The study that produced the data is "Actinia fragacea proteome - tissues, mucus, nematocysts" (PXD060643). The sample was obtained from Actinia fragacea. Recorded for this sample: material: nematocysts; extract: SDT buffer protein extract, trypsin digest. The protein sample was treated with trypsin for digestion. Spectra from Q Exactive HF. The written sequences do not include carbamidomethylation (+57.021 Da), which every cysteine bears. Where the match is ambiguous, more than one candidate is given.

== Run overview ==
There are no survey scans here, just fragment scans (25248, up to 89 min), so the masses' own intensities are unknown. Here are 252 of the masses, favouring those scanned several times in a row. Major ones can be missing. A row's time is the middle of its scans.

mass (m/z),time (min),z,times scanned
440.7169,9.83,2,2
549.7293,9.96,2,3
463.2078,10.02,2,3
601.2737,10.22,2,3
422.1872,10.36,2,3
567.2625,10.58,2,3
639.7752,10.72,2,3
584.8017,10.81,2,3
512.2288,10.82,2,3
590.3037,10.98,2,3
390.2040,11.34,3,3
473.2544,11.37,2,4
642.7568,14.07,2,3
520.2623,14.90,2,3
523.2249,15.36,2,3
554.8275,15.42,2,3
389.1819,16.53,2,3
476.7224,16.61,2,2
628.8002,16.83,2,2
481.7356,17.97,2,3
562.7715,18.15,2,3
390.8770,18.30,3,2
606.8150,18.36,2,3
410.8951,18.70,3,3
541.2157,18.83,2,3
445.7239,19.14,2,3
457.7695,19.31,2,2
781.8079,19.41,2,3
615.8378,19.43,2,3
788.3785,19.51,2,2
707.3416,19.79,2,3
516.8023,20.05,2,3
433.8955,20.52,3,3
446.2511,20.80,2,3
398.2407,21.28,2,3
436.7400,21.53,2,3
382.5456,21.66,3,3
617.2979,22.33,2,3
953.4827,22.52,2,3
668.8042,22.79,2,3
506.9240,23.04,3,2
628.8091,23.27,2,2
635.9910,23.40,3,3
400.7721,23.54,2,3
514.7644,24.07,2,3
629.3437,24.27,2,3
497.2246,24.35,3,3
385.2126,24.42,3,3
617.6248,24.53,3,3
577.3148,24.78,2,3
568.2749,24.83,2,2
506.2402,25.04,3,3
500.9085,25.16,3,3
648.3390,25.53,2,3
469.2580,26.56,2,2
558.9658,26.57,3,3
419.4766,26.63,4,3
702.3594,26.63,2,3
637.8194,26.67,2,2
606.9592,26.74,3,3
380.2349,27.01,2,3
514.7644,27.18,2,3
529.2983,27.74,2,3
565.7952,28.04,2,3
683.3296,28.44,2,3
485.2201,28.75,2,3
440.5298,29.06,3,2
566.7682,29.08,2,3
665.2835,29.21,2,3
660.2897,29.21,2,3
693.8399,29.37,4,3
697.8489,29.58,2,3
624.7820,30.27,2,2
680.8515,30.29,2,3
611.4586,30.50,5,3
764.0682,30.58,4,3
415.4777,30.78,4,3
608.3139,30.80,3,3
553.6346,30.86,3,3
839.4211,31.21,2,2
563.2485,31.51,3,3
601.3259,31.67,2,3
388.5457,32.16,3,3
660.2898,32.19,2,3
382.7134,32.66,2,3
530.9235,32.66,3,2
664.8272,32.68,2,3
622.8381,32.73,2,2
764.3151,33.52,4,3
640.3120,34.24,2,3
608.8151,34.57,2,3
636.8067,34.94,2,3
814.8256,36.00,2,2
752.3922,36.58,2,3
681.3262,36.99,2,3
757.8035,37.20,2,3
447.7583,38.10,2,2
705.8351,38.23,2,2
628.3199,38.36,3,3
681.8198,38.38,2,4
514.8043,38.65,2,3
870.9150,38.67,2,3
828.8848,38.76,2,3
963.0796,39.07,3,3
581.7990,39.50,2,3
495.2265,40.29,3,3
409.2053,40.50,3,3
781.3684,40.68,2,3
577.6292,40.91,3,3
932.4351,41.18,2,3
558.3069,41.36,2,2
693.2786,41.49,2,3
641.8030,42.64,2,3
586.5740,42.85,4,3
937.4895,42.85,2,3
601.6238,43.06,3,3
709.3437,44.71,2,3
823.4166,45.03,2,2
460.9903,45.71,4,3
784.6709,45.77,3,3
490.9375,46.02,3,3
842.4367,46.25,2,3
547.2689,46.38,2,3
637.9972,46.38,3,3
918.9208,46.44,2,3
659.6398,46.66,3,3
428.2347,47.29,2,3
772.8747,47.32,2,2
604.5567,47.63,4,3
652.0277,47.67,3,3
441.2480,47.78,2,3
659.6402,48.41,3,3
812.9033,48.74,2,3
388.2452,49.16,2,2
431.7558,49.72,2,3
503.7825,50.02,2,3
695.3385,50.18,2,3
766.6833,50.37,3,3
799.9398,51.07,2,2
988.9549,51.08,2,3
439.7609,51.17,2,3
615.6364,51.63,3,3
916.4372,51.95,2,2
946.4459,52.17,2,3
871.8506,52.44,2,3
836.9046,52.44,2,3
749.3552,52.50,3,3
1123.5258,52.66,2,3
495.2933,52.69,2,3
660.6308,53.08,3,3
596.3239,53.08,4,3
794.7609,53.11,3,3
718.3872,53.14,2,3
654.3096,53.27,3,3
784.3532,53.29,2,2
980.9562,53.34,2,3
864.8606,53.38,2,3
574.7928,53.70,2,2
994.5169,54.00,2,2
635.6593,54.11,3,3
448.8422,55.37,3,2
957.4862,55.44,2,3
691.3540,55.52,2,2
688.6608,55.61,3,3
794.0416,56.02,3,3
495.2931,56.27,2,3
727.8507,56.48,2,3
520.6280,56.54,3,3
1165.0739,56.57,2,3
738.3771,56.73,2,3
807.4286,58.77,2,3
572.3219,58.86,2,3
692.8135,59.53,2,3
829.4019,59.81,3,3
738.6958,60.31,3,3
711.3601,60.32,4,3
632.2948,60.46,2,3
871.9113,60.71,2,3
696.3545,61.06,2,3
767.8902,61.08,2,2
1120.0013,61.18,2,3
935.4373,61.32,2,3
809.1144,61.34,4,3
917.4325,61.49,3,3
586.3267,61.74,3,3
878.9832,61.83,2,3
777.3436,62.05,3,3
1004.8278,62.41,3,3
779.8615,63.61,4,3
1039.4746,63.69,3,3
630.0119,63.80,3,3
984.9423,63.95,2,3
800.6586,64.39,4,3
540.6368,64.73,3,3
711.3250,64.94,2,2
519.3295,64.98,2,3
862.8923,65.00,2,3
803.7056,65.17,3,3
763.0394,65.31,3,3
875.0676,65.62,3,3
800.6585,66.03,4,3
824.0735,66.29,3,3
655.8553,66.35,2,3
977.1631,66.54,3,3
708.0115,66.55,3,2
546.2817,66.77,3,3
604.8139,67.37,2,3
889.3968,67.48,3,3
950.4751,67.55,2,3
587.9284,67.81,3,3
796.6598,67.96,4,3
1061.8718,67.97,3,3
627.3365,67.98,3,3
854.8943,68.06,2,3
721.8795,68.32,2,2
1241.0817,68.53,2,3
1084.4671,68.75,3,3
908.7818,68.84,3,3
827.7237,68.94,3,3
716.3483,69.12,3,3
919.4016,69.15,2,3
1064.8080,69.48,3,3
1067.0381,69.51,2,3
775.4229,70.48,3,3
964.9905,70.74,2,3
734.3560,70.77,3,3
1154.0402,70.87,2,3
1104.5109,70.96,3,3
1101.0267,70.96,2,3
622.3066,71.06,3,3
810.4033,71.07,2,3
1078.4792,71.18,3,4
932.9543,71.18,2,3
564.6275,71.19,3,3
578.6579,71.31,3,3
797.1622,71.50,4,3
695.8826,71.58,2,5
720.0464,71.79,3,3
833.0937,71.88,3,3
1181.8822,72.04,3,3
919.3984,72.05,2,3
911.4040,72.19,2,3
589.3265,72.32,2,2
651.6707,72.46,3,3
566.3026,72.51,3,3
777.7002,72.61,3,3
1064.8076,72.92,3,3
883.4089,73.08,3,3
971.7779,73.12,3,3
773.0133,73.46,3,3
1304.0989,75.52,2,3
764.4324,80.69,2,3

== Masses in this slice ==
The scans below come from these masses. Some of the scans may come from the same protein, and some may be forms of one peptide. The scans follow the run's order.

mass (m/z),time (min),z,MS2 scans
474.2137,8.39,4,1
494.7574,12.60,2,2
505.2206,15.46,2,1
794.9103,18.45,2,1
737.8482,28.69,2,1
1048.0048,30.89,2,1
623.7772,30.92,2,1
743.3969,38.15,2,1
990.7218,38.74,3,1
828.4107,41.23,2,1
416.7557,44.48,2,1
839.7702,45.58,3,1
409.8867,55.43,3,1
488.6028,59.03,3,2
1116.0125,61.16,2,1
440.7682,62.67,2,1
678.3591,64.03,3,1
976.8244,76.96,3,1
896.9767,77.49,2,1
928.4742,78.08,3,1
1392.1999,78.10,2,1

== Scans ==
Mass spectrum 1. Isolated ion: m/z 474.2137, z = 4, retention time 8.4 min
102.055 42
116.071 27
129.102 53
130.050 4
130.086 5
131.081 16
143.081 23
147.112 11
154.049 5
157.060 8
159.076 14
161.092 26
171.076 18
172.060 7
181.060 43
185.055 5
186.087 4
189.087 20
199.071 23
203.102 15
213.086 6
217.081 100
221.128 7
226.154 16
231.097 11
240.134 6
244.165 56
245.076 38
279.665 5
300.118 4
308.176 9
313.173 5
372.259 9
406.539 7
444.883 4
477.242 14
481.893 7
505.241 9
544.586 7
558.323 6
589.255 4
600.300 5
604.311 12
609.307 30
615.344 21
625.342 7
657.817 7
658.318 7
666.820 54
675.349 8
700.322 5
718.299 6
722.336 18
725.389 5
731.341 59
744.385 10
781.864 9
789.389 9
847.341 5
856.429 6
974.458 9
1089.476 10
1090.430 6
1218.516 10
Proposed peptide: DESTEDSRTEEGGEKPK
Estimated confidence: 0.99
Source protein: Ribosome-binding protein 1-like (LOC116301044, A0A6P8IH09, Actinia tenebrosa)
Fragment annotation:
y1	147.112
y2	244.165
y3	372.259
y5	558.323
y5²⁺	279.665
y6	615.344
y6²⁺	308.176
y7	744.385
y11²⁺	609.307
y11³⁺	406.539
y12²⁺	666.820
y12³⁺	444.883
y13²⁺	731.341
y14²⁺	781.864
b2	245.076
y1-H2O	129.102
y1-NH3	130.086
y2-H2O	226.154
y11-H2O²⁺	600.300
y12-H2O²⁺	657.817
y13-H2O²⁺	722.336
a2	217.081
int ST-CO	161.092
int ST-H2O	171.076
int ST	189.087
int TE-CO	203.102
int TE-H2O	213.086
int TE	231.097
Imm-E	102.055
y12-H2O²⁺ isotope	658.318

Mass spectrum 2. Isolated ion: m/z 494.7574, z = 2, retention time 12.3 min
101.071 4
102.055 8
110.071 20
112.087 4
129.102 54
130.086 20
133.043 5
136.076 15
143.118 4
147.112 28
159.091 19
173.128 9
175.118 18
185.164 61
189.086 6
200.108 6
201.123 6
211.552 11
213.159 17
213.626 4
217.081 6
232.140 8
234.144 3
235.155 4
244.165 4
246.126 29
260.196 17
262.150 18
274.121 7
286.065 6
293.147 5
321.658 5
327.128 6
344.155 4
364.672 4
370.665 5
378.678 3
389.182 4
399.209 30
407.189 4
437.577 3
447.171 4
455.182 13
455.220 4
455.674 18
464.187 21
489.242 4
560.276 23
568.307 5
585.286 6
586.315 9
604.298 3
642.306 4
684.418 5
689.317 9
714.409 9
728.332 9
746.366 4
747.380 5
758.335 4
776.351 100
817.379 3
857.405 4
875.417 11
Proposed peptide: LVSEAQEGR
Estimated confidence: 0.99
Source protein: Nuclear pore complex protein Nup98-Nup96 (LOC116308780, A0A6P8JBW1, Actinia tenebrosa)
Fragment annotation:
y1	175.118
y2	232.140
y4	489.242
y5	560.276
y6	689.317
y7	776.351
y8	875.417
b2	213.159
y3-NH3	344.155
y7-H2O	758.335
y8-H2O	857.405
a2	185.164
Imm-Q	101.071
Imm-E	102.055
Imm-R-NH3	112.087

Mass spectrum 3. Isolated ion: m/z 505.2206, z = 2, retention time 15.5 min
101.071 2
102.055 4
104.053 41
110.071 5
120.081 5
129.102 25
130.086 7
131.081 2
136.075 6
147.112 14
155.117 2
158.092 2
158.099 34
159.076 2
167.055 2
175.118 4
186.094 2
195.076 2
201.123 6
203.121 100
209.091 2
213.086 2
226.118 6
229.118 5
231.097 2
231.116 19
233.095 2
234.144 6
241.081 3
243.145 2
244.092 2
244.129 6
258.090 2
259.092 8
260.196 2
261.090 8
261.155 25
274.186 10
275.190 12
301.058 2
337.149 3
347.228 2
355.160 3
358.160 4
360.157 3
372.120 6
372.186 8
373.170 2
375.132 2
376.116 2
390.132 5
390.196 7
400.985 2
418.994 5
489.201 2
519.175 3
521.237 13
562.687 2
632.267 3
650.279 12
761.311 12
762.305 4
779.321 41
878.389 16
Proposed peptide: MVEEMENK
Estimated confidence: 0.99
Source protein: F-actin-capping protein subunit beta (LOC116303685, A0A6P8IPY4, Actinia tenebrosa)
Fragment annotation:
y1	147.112
y2	261.155
y3	390.196
y4	521.237
y5	650.279
y6	779.321
y7	878.389
b2	231.116
b3	360.157
b4	489.201
y1-H2O	129.102
y1-NH3	130.086
y2-H2O	243.145
y2-NH3	244.129
y3-H2O	372.186
y3-NH3	373.170
y5-H2O	632.267
y6-H2O	761.311
a2	203.121
int VE-CO	201.123
int VE	229.118
int EE-CO	231.097
int EM-CO	233.095
int EE-H2O	241.081
int EN	244.092
int EE	259.092
int EM	261.090
int VEE	358.160
int EEM-H2O	372.120
int MEN	375.132
int EEM	390.132
int EEME	519.175
Imm-E	102.055
Imm-M	104.053

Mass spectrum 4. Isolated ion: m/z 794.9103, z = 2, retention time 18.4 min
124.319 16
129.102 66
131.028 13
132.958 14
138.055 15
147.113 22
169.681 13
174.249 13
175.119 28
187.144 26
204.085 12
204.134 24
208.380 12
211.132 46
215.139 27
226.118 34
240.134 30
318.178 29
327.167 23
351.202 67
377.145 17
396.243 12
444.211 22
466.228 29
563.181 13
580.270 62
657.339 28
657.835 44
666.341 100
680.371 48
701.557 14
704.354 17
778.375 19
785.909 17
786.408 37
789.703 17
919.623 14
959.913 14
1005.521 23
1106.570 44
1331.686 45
Proposed peptide: EKPQTSTITGEVNGK
Estimated confidence: 0.95
Source protein: Ribosome-binding protein 1-like (LOC116301044, A0A6P8IH09, Actinia tenebrosa)
Fragment annotation:
y1	147.113
y2	204.134
y3	318.178
y7	704.354
y10	1005.521
y11	1106.570
y13	1331.686
y13²⁺	666.341
y1-H2O	129.102
y13-H2O²⁺	657.339
y13-NH3²⁺	657.835
b2-H2O	240.134
b4-NH3	466.228
precursor-H2O²⁺	785.909
precursor-NH3²⁺	786.408
int TI-CO	187.144
int TI	215.139
int PQ	226.118
int PQT	327.167

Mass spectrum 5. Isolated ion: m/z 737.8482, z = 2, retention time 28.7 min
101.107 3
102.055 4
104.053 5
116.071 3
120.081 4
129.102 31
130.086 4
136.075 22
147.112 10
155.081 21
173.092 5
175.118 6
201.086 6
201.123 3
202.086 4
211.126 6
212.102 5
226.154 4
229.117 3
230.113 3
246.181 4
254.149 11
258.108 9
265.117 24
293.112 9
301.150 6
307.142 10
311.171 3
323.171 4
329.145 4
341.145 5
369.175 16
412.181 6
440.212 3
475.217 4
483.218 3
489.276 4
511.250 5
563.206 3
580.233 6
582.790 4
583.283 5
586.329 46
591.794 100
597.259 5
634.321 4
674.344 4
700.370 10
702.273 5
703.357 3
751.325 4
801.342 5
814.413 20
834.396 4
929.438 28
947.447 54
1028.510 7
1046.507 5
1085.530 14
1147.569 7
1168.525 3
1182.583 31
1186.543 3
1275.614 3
Proposed peptide: YEPGVDNNPGGSIR
Estimated confidence: 0.99
Source protein: Uncharacterized protein LOC116289639 (LOC116289639, A0A6P8HA47, Actinia tenebrosa)
Fragment annotation:
y1	175.118
y5	489.276
y6	586.329
y7	700.370
y8	814.413
y9	929.438
y10	1028.510
y11	1085.530
y12	1182.583
y12²⁺	591.794
b2	293.112
y12-H2O²⁺	582.790
y12-NH3²⁺	583.283
a2	265.117
int PG	155.081
int SI	201.123
int NP	212.102
int PGV	254.149
int VDN	329.145
int PGVD	369.175
int PGVDN	483.218
int PGVDNN	597.259
Imm-E	102.055
Imm-Y	136.075

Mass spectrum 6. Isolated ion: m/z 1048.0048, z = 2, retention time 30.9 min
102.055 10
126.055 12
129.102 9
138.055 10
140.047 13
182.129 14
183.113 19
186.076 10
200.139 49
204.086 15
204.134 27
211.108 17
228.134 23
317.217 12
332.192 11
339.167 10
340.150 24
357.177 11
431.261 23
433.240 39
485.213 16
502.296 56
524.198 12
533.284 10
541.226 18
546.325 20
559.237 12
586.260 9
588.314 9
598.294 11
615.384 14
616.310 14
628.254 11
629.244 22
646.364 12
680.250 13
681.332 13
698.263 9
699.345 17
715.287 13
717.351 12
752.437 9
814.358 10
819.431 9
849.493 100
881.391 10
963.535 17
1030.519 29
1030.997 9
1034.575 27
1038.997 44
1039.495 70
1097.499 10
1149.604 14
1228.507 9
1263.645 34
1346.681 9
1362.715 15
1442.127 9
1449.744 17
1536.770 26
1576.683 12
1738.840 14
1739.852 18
Proposed peptide: QVESDSSVNDANPHIANIGK
Estimated confidence: 0.99
Source protein: F-actin-capping protein subunit beta (LOC116303685, A0A6P8IPY4, Actinia tenebrosa)
Fragment annotation:
y2	204.134
y3	317.217
y4	431.261
y5	502.296
y6	615.384
y7	752.437
y8	849.493
y9	963.535
y10	1034.575
y11	1149.604
y12	1263.645
y13	1362.715
y14	1449.744
y15	1536.770
y17	1738.840
b2	228.134
b3	357.177
b5	559.237
y1-H2O	129.102
b2-NH3	211.108
b3-H2O	339.167
b3-NH3	340.150
b5-H2O	541.226
b6-H2O	628.254
b6-NH3	629.244
b7-H2O	715.287
b8-H2O	814.358
b12-H2O	1228.507
b15-NH3	1576.683
b17-NH3²⁺	881.391
a2	200.139
precursor-H2O²⁺	1038.997
precursor-NH3²⁺	1039.495
int PHIAN	533.284
int PHIANI	646.364
Imm-E	102.055
y17 isotope	1739.852

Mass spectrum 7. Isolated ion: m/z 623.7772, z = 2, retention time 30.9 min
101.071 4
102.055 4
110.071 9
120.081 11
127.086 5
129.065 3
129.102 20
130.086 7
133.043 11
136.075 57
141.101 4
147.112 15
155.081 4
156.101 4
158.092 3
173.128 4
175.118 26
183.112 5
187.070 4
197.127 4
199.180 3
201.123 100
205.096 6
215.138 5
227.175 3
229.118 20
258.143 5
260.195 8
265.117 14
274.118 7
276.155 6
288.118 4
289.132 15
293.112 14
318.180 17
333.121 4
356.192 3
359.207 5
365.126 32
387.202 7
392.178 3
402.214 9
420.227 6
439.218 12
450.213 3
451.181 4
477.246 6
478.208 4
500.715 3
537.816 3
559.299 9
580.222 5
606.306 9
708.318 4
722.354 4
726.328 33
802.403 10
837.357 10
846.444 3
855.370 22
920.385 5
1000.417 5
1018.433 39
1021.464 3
Proposed peptide: DIYETGEYEK
Estimated confidence: 0.99
Source protein: receptor protein-tyrosine kinase (LOC116304929, A0A6P8IU69, Actinia tenebrosa)
Fragment annotation:
y1	147.112
y2	276.155
y3	439.218
y6	726.328
y7	855.370
y8	1018.433
b2	229.118
b3	392.178
y1-H2O	129.102
y1-NH3	130.086
y2-H2O	258.143
y6-H2O	708.318
y7-H2O	837.357
y8-H2O	1000.417
y8-H2O²⁺	500.715
a2	201.123
int GE	187.070
int YE-CO	265.117
int ETG	288.118
int YE	293.112
int YETG	451.181
Imm-E	102.055
Imm-Y	136.075

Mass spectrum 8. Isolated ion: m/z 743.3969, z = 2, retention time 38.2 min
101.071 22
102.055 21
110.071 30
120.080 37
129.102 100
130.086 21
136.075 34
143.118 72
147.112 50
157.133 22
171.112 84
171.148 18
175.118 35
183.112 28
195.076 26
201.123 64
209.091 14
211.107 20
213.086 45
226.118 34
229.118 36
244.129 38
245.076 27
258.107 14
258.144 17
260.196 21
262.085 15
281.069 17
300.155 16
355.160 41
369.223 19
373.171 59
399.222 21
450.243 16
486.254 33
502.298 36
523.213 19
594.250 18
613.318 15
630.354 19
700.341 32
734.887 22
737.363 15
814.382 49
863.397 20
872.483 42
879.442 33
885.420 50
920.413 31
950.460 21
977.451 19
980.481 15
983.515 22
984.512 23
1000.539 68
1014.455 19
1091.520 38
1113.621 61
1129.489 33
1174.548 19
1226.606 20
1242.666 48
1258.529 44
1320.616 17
Proposed peptide: DKEIQELQNQLK
Estimated confidence: 0.99
Source protein: Ribosome-binding protein 1-like (LOC116301044, A0A6P8IH09, Actinia tenebrosa)
Fragment annotation:
y1	147.112
y2	260.196
y4	502.298
y5	630.354
y7	872.483
y8	1000.539
y9	1113.621
y10	1242.666
b2	244.129
b3	373.171
b4	486.254
b10	1226.606
y1-H2O	129.102
y1-NH3	130.086
y8-NH3	983.515
y10-NH3²⁺	613.318
b2-H2O	226.118
b3-H2O	355.160
precursor-NH3²⁺	734.887
Imm-Q	101.071
Imm-E	102.055
y8-NH3 isotope	984.512

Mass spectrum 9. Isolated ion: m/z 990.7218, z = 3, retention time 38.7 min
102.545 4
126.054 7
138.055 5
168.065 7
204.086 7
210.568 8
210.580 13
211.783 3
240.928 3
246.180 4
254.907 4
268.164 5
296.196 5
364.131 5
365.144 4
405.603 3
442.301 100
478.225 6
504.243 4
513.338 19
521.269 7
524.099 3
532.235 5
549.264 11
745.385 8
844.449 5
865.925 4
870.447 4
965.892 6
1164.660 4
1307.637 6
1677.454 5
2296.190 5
Proposed peptide: unassigned

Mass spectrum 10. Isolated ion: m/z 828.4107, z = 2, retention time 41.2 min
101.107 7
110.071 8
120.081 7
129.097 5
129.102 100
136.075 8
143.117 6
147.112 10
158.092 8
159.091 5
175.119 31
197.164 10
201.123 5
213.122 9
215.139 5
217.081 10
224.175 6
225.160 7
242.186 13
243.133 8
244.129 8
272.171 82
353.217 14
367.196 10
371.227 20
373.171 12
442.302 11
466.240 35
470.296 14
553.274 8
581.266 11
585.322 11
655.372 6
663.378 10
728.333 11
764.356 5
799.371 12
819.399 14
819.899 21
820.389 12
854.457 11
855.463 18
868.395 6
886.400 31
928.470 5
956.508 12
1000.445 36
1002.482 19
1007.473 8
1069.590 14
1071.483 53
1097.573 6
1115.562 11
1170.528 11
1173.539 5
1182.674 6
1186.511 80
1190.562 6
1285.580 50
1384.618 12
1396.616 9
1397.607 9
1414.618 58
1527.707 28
Proposed peptide: KLEVDANSAFDQYR
Estimated confidence: 0.90
Source protein: F-actin-capping protein subunit beta (LOC116303685, A0A6P8IPY4, Actinia tenebrosa)
Fragment annotation:
y1	175.119
y3	466.240
y4	581.266
y5	728.333
y6	799.371
y7	886.400
y8	1000.445
y9	1071.483
y10	1186.511
y11	1285.580
y12	1414.618
y13	1527.707
y13²⁺	764.356
b2	242.186
b3	371.227
b4	470.296
b5	585.322
b9	928.470
b11	1190.562
y1-NH3	158.092
y7-H2O	868.395
y12-H2O	1396.616
b2-H2O	224.175
b2-NH3	225.160
b3-H2O	353.217
b11-NH3	1173.539
a1	101.107
a4	442.302
precursor-H2O²⁺	819.399
int LE-CO	215.139
int LE	243.133
Imm-F	120.081
Imm-Y	136.075
precursor-H2O²⁺ isotope	819.899

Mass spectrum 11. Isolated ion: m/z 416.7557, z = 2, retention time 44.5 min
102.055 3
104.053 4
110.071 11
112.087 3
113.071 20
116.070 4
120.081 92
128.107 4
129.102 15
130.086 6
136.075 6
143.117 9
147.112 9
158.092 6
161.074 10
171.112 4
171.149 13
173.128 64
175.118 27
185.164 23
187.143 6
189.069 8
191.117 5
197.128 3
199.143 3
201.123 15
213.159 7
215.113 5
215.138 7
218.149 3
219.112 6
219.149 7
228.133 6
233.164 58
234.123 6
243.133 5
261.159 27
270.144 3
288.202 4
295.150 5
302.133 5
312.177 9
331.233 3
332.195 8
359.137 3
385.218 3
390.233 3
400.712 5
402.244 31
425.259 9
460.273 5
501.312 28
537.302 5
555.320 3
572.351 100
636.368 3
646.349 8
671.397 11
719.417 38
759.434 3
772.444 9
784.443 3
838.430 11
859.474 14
Proposed peptide: IFAVGLGR
Estimated confidence: 0.65
Lower-ranked matches: IFAVGIGR, probability 0.30
Source protein: Uncharacterized protein LOC116289639 (LOC116289639, A0A6P8HA47, Actinia tenebrosa)
Fragment annotation for the leading candidate:
y1	175.118
y4	402.244
y5	501.312
y6	572.351
y7	719.417
b2	261.159
b3	332.195
y1-NH3	158.092
y2-NH3	215.113
y4-NH3	385.218
y6-NH3	555.320
a2	233.164
int AV-CO	143.117
int AV	171.112
int FA-CO	191.117
int FA	219.112
int AVG	228.133
Imm-R-NH3	112.087
Imm-F	120.081
Looks chimeric with: SLGMSTVFIHR (3+), giving b2 201.123, y2 312.177, y3 425.259, y5 671.397, y6 772.444, y7 859.474

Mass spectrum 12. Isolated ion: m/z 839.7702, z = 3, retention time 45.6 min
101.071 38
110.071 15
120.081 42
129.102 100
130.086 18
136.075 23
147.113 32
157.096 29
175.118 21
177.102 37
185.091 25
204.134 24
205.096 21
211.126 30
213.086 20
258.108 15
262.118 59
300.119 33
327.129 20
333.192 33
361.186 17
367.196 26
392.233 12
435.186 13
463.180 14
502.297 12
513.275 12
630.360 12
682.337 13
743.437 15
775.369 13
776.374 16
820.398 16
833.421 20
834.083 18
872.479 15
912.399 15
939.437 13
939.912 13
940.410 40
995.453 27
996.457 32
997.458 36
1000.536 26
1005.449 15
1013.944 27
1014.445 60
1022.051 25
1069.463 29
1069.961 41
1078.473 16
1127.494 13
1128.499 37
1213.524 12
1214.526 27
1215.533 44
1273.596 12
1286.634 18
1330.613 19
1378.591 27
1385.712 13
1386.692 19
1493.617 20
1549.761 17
Proposed peptide: ESQETQSLKDKEIQELQNQLK with an M+1 precursor
Estimated confidence: 0.90
Source protein: Ribosome-binding protein 1-like (LOC116301044, A0A6P8IH09, Actinia tenebrosa)
Fragment annotation:
y1	147.113
y4	502.297
y5	630.360
y6	743.437
y7	872.479
y8	1000.536
y17²⁺	1022.051
y1-H2O	129.102
y1-NH3	130.086
b3-H2O	327.129
precursor-H2O³⁺	833.421
Imm-Q	101.071

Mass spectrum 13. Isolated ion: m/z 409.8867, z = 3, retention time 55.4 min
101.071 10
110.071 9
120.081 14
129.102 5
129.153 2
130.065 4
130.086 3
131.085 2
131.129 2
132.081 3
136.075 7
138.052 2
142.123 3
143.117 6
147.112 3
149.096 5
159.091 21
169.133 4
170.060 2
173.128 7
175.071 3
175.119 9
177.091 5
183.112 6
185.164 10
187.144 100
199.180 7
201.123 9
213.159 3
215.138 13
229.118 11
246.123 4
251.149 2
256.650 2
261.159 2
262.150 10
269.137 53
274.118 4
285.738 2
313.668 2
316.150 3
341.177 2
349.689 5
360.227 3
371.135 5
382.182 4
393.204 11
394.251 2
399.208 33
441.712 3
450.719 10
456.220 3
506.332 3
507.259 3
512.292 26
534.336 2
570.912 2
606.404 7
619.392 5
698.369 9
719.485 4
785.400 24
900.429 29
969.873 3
Proposed peptide: TLIDSWLHSR
Estimated confidence: 0.99
Source protein: Phosphodiesterase (LOC116299005, A0A6P8I688, Actinia tenebrosa)
Fragment annotation:
y1	175.119
y2	262.150
y3	399.208
y4	512.292
y4²⁺	256.650
y5	698.369
y5²⁺	349.689
y6	785.400
y6²⁺	393.204
y7	900.429
y7²⁺	450.719
y8²⁺	507.259
b2	215.138
y3-NH3	382.182
y5-NH3²⁺	341.177
y7-H2O²⁺	441.712
a2	187.144
int ID-CO	201.123
int ID	229.118
int SW-CO	246.123
int LH	251.149
int SW	274.118
int IDS	316.150
Imm-H	110.071
Imm-W	159.091

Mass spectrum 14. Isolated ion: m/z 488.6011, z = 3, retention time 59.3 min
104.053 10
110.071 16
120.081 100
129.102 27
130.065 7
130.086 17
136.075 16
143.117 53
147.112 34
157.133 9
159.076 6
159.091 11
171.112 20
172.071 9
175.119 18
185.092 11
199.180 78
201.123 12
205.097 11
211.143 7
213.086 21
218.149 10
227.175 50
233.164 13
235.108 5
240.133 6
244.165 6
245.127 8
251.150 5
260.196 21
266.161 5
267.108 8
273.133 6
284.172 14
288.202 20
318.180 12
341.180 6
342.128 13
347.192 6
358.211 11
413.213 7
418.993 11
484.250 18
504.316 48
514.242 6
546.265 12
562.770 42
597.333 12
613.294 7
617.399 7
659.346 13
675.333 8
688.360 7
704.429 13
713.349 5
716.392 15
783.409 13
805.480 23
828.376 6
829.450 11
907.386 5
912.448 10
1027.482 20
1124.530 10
Proposed peptide: LLIPDEWIHEAK
Estimated confidence: 0.99
Source protein: Nuclear pore complex protein Nup98-Nup96 (LOC116308780, A0A6P8JBW1, Actinia tenebrosa)
Fragment annotation:
y1	147.112
y2	218.149
y3	347.192
y4	484.250
y5	597.333
y6	783.409
y7	912.448
y8	1027.482
y8²⁺	514.242
y9	1124.530
y9²⁺	562.770
y10³⁺	413.213
b2	227.175
b11²⁺	659.346
y1-H2O	129.102
y1-NH3	130.086
y2-NH3	201.123
a2	199.180
int PDE	342.128
Imm-H	110.071
Imm-W	159.091

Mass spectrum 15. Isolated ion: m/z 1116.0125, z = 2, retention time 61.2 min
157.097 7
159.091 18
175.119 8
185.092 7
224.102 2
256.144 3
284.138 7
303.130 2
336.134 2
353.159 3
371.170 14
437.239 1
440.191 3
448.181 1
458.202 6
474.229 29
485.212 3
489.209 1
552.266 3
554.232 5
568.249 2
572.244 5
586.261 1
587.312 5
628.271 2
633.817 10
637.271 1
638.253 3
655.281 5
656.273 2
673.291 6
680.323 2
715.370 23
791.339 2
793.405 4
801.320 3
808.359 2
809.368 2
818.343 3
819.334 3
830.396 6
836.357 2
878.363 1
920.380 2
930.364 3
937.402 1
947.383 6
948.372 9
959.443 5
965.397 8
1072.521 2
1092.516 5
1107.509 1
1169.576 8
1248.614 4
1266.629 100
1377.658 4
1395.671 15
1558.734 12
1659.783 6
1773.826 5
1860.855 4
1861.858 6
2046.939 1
Proposed peptide: no reliable match

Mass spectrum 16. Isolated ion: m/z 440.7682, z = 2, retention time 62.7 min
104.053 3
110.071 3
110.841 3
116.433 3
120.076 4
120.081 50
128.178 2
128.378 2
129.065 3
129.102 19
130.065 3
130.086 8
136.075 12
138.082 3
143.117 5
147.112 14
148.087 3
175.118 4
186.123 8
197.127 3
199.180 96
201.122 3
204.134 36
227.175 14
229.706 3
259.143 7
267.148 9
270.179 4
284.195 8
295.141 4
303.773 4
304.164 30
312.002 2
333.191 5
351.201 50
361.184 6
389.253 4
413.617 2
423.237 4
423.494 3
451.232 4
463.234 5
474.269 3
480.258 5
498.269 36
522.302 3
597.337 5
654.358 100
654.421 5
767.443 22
Proposed peptide: LLGVFFGK
Estimated confidence: 0.99
Source protein: Uncharacterized protein LOC116289639 (LOC116289639, A0A6P8HA47, Actinia tenebrosa)
Fragment annotation:
y1	147.112
y2	204.134
y3	351.201
y4	498.269
y5	597.337
y6	654.358
y7	767.443
b2	227.175
b3	284.195
y1-H2O	129.102
y1-NH3	130.086
y2-H2O	186.123
y3-H2O	333.191
y4-H2O	480.258
a2	199.180
int FF-CO	267.148
int LGV	270.179
int FF	295.141
int GVF	304.164
int GVFF	451.232
Imm-F	120.081

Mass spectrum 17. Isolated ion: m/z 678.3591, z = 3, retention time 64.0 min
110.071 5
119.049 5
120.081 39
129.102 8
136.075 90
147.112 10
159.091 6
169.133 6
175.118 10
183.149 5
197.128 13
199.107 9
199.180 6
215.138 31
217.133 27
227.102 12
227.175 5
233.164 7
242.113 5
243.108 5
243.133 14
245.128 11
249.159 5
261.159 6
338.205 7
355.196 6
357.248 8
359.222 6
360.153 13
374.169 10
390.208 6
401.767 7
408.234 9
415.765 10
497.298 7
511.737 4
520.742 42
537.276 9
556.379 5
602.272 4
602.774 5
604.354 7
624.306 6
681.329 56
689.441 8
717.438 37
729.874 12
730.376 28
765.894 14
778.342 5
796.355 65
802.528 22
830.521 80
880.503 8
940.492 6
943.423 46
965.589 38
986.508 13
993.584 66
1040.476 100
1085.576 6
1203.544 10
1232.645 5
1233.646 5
Proposed peptide: GPPRPVILYPFDGSFTNR
Estimated confidence: 0.99
Source protein: Uncharacterized protein LOC116289639 (LOC116289639, A0A6P8HA47, Actinia tenebrosa)
Fragment annotation:
y1	175.118
y3	390.208
y4	537.276
y5	624.306
y6	681.329
y7	796.355
y8	943.423
y9	1040.476
y9²⁺	520.742
y10	1203.544
y10²⁺	602.272
b4	408.234
b6	604.354
b7	717.438
b7²⁺	359.222
b8	830.521
b8²⁺	415.765
b9	993.584
b9²⁺	497.298
y7-H2O	778.342
y9-H2O²⁺	511.737
a7	689.441
a8	802.528
a9	965.589
int PV-CO	169.133
int PV	197.128
int IL-CO	199.180
int PF-CO	217.133
int IL	227.175
int PF	245.128
int PFD	360.153
Imm-F	120.081
Imm-Y	136.075
y10²⁺ isotope	602.774

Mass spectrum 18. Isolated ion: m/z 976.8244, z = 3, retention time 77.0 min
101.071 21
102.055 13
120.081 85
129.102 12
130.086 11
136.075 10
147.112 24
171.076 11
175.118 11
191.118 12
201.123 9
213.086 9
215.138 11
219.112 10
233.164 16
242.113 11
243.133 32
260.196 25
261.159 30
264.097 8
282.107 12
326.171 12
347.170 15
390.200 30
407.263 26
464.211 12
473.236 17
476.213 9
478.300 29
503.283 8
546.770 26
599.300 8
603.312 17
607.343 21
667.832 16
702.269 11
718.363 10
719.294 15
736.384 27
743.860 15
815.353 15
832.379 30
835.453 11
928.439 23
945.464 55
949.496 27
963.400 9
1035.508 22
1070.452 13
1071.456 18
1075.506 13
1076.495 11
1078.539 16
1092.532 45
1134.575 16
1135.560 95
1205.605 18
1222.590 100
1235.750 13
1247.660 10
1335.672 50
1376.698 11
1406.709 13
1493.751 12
Proposed peptide: FAQENELIFLETSALSGENVEEAFLK
Estimated confidence: 0.99
Source protein: small monomeric GTPase (LOC116294517, A0A6P8HZA6, Actinia tenebrosa)
Fragment annotation:
y1	147.112
y2	260.196
y3	407.263
y4	478.300
y5	607.343
y6	736.384
y7	835.453
y8	949.496
y9	1078.539
y10	1135.560
y11	1222.590
y12	1335.672
y13	1406.709
y14	1493.751
b2	219.112
b3	347.170
b4	476.213
b6	719.294
b7	832.379
b8	945.464
b9	1092.532
b10	1205.605
y1-H2O	129.102
y1-NH3	130.086
b6-NH3	702.269
b7-NH3	815.353
b8-NH3	928.439
b9-NH3	1075.506
a2	191.118
int LS	201.123
int EL-CO	215.138
int IF-CO	233.164
int EL	243.133
int IF	261.159
int FLE	390.200
int ELIF	503.283
Imm-Q	101.071
Imm-E	102.055
Imm-F	120.081

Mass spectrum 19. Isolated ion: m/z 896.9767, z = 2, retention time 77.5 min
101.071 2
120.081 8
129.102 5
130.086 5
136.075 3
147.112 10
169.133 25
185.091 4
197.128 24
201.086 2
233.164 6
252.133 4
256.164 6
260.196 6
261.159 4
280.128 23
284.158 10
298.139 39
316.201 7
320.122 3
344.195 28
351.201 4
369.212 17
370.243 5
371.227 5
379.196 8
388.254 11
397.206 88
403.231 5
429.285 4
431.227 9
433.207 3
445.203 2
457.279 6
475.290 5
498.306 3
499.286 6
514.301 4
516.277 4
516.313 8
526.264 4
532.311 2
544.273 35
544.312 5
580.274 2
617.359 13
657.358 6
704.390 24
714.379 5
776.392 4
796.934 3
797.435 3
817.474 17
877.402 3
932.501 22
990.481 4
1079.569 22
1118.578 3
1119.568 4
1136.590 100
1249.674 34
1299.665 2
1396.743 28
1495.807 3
Proposed peptide: (+42.01)-ASPVFLGFDLSTQQLK
Estimated confidence: 0.99
Source protein: Xylulose kinase (LOC116305572, A0A6P8IWF1, Actinia tenebrosa)
Fragment annotation:
y1	147.112
y2	260.196
y3	388.254
y4	516.313
y5	617.359
y6	704.390
y7	817.474
y8	932.501
y9	1079.569
y10	1136.590
y11	1249.674
y12	1396.743
y13	1495.807
y14²⁺	796.934
b2	201.086
b3	298.139
b4	397.206
b5	544.273
b6	657.358
b7	714.379
y1-H2O	129.102
y1-NH3	130.086
y3-H2O	370.243
y3-NH3	371.227
y4-NH3	499.286
y10-H2O	1118.578
y10-NH3	1119.568
b3-H2O	280.128
b4-H2O	379.196
b5-H2O	526.264
a4	369.212
a5	516.277
int PV-CO	169.133
int SP	185.091
int PV	197.128
int FL-CO	233.164
int FL	261.159
int SPV	284.158
int GFD	320.122
int PVF	344.195
int SPVF	431.227
int LGFD	433.207
int STQQ	445.203
int PVFL	457.279
int PVFLG	514.301
Imm-Q	101.071
Imm-F	120.081
y14²⁺ isotope	797.435

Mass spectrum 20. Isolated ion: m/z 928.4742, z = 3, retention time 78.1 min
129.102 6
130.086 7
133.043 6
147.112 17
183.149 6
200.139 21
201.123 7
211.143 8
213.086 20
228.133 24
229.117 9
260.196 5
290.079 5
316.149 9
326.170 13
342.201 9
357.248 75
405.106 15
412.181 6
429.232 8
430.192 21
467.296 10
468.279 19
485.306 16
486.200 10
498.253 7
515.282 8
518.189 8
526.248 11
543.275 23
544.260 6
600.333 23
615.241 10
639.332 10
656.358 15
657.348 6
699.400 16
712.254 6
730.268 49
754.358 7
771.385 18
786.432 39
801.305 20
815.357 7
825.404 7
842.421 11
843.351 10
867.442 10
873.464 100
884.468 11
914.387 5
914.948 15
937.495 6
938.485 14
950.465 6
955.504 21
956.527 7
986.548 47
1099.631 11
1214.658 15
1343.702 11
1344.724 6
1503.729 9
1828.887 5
Proposed peptide: NLSDLIDLAPDLCEDLLSSVDQPLK
Estimated confidence: 0.99
Source protein: F-actin-capping protein subunit beta (LOC116303685, A0A6P8IPY4, Actinia tenebrosa)
Fragment annotation:
y1	147.112
y2	260.196
y3	357.248
y4	485.306
y5	600.333
y6	699.400
y7	786.432
y8	873.464
y9	986.548
y10	1099.631
y11	1214.658
y12	1343.702
y13	1503.729
y16	1828.887
y16²⁺	914.948
y17²⁺	950.465
b2	228.133
b4	430.192
b5	543.275
b6	656.358
b7	771.385
b8	884.468
b9	955.504
y1-H2O	129.102
y1-NH3	130.086
y4-H2O	467.296
y4-NH3	468.279
b4-H2O	412.181
b5-NH3	526.248
b6-NH3	639.332
b7-NH3	754.358
b8-NH3	867.442
b9-H2O	937.495
b9-NH3	938.485
a2	200.139
a5	515.282
int PL-CO	183.149
int LS	201.123
int PL	211.143
int PD	213.086
int DL	229.117
int CE	290.079
int LSD	316.149
int PDL	326.170
int DLI	342.201
int CED	405.106
int LSDL	429.232
int PDLC	486.200
int DLCE	518.189
int PDLCE	615.241
int PDLCED	730.268
Imm-C(cam)	133.043

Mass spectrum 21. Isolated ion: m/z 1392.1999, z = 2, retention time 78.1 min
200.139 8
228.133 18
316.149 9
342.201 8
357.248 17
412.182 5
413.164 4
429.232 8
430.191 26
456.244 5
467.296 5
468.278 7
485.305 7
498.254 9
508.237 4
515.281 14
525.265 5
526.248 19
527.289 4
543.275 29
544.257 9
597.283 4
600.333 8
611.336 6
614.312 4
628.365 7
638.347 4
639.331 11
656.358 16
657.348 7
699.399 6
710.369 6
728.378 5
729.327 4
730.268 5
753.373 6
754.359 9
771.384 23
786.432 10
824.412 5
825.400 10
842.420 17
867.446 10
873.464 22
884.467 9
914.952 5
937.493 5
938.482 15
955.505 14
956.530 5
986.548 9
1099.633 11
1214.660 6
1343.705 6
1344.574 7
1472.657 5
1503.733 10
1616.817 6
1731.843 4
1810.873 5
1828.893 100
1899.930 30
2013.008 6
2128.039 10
The same neutral mass as scan 20, in a different charge state and at about the same time. The peaks in common include that scan's y8, y9, y10, y11, y12, y13, y16 and y16²⁺.
Proposed peptide: NLSDLIDLAPDLCEDLLSSVDQPLK
Estimated confidence: 0.99
Source protein: F-actin-capping protein subunit beta (LOC116303685, A0A6P8IPY4, Actinia tenebrosa)
Fragment annotation:
y3	357.248
y4	485.305
y5	600.333
y6	699.399
y7	786.432
y8	873.464
y9	986.548
y10	1099.633
y11	1214.660
y12	1343.705
y13	1503.733
y14	1616.817
y15	1731.843
y16	1828.893
y16²⁺	914.952
y17	1899.930
y18	2013.008
y19	2128.039
b2	228.133
b4	430.191
b5	543.275
b6	656.358
b7	771.384
b8	884.467
b9	955.505
y4-H2O	467.296
y4-NH3	468.278
y16-H2O	1810.873
b4-H2O	412.182
b4-NH3	413.164
b5-H2O	525.265
b5-NH3	526.248
b6-H2O	638.347
b6-NH3	639.331
b7-H2O	753.373
b7-NH3	754.359
b8-NH3	867.446
b9-H2O	937.493
b9-NH3	938.482
a2	200.139
a5	515.281
a6	628.365
int LSD	316.149
int DLI	342.201
int LSDL	429.232
int PDLCED	730.268

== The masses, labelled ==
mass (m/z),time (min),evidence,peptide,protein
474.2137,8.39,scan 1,DESTEDSRTEEGGEKPK,Ribosome-binding protein 1-like (A0A6P8IH09)
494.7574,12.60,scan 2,LVSEAQEGR,Nuclear pore complex protein Nup98-Nup96 (A0A6P8JBW1)
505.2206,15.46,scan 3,MVEEMENK,F-actin-capping protein subunit beta (A0A6P8IPY4)
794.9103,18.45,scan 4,EKPQTSTITGEVNGK,Ribosome-binding protein 1-like (A0A6P8IH09)
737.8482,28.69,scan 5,YEPGVDNNPGGSIR,Uncharacterized protein LOC116289639 (A0A6P8HA47)
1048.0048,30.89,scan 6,QVESDSSVNDANPHIANIGK,F-actin-capping protein subunit beta (A0A6P8IPY4)
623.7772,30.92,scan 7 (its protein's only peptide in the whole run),DIYETGEYEK,receptor protein-tyrosine kinase (A0A6P8IU69) (rests on one peptide)
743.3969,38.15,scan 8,DKEIQELQNQLK,Ribosome-binding protein 1-like (A0A6P8IH09)
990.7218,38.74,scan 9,unassigned,-
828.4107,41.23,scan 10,KLEVDANSAFDQYR,F-actin-capping protein subunit beta (A0A6P8IPY4)
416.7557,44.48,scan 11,IFAVGLGR (I or L uncertain),Uncharacterized protein LOC116289639 (A0A6P8HA47)
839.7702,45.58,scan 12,ESQETQSLKDKEIQELQNQLK with an M+1 precursor,Ribosome-binding protein 1-like (A0A6P8IH09)
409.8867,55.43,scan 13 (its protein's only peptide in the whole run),TLIDSWLHSR,Phosphodiesterase (A0A6P8I688) (rests on one peptide)
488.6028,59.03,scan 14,LLIPDEWIHEAK,Nuclear pore complex protein Nup98-Nup96 (A0A6P8JBW1)
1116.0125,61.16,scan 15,unassigned,-
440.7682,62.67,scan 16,LLGVFFGK,Uncharacterized protein LOC116289639 (A0A6P8HA47)
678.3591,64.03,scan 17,GPPRPVILYPFDGSFTNR,Uncharacterized protein LOC116289639 (A0A6P8HA47)
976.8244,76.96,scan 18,FAQENELIFLETSALSGENVEEAFLK,small monomeric GTPase (A0A6P8HZA6)
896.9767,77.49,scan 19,(+42.01)-ASPVFLGFDLSTQQLK,Xylulose kinase (A0A6P8IWF1)
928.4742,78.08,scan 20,NLSDLIDLAPDLCEDLLSSVDQPLK,F-actin-capping protein subunit beta (A0A6P8IPY4)
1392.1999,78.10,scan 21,NLSDLIDLAPDLCEDLLSSVDQPLK,F-actin-capping protein subunit beta (A0A6P8IPY4)

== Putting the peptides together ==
- Scans 1, 4, 8 and 12: 4 peptides of Ribosome-binding protein 1-like (LOC116301044, A0A6P8IH09, Actinia tenebrosa). These scans cover residues 95-111, 210-224 and 532-552 of its 1109 residues.
- Scans 2 and 14: 2 peptides of Nuclear pore complex protein Nup98-Nup96 (LOC116308780, A0A6P8JBW1, Actinia tenebrosa). These scans cover residues 1216-1224 and 1652-1663 of its 1856 residues.
- Scans 3, 6, 10, 20 and 21: 4 peptides of F-actin-capping protein subunit beta (LOC116303685, A0A6P8IPY4, Actinia tenebrosa). These scans cover residues 36-60, 107-120 and 208-235 of its 283 residues.
- Scans 5, 11, 16 and 17: 4 peptides of Uncharacterized protein LOC116289639 (LOC116289639, A0A6P8HA47, Actinia tenebrosa). These scans cover residues 573-580, 2533-2546, 3393-3410 and 4739-4746 of its 6100 residues.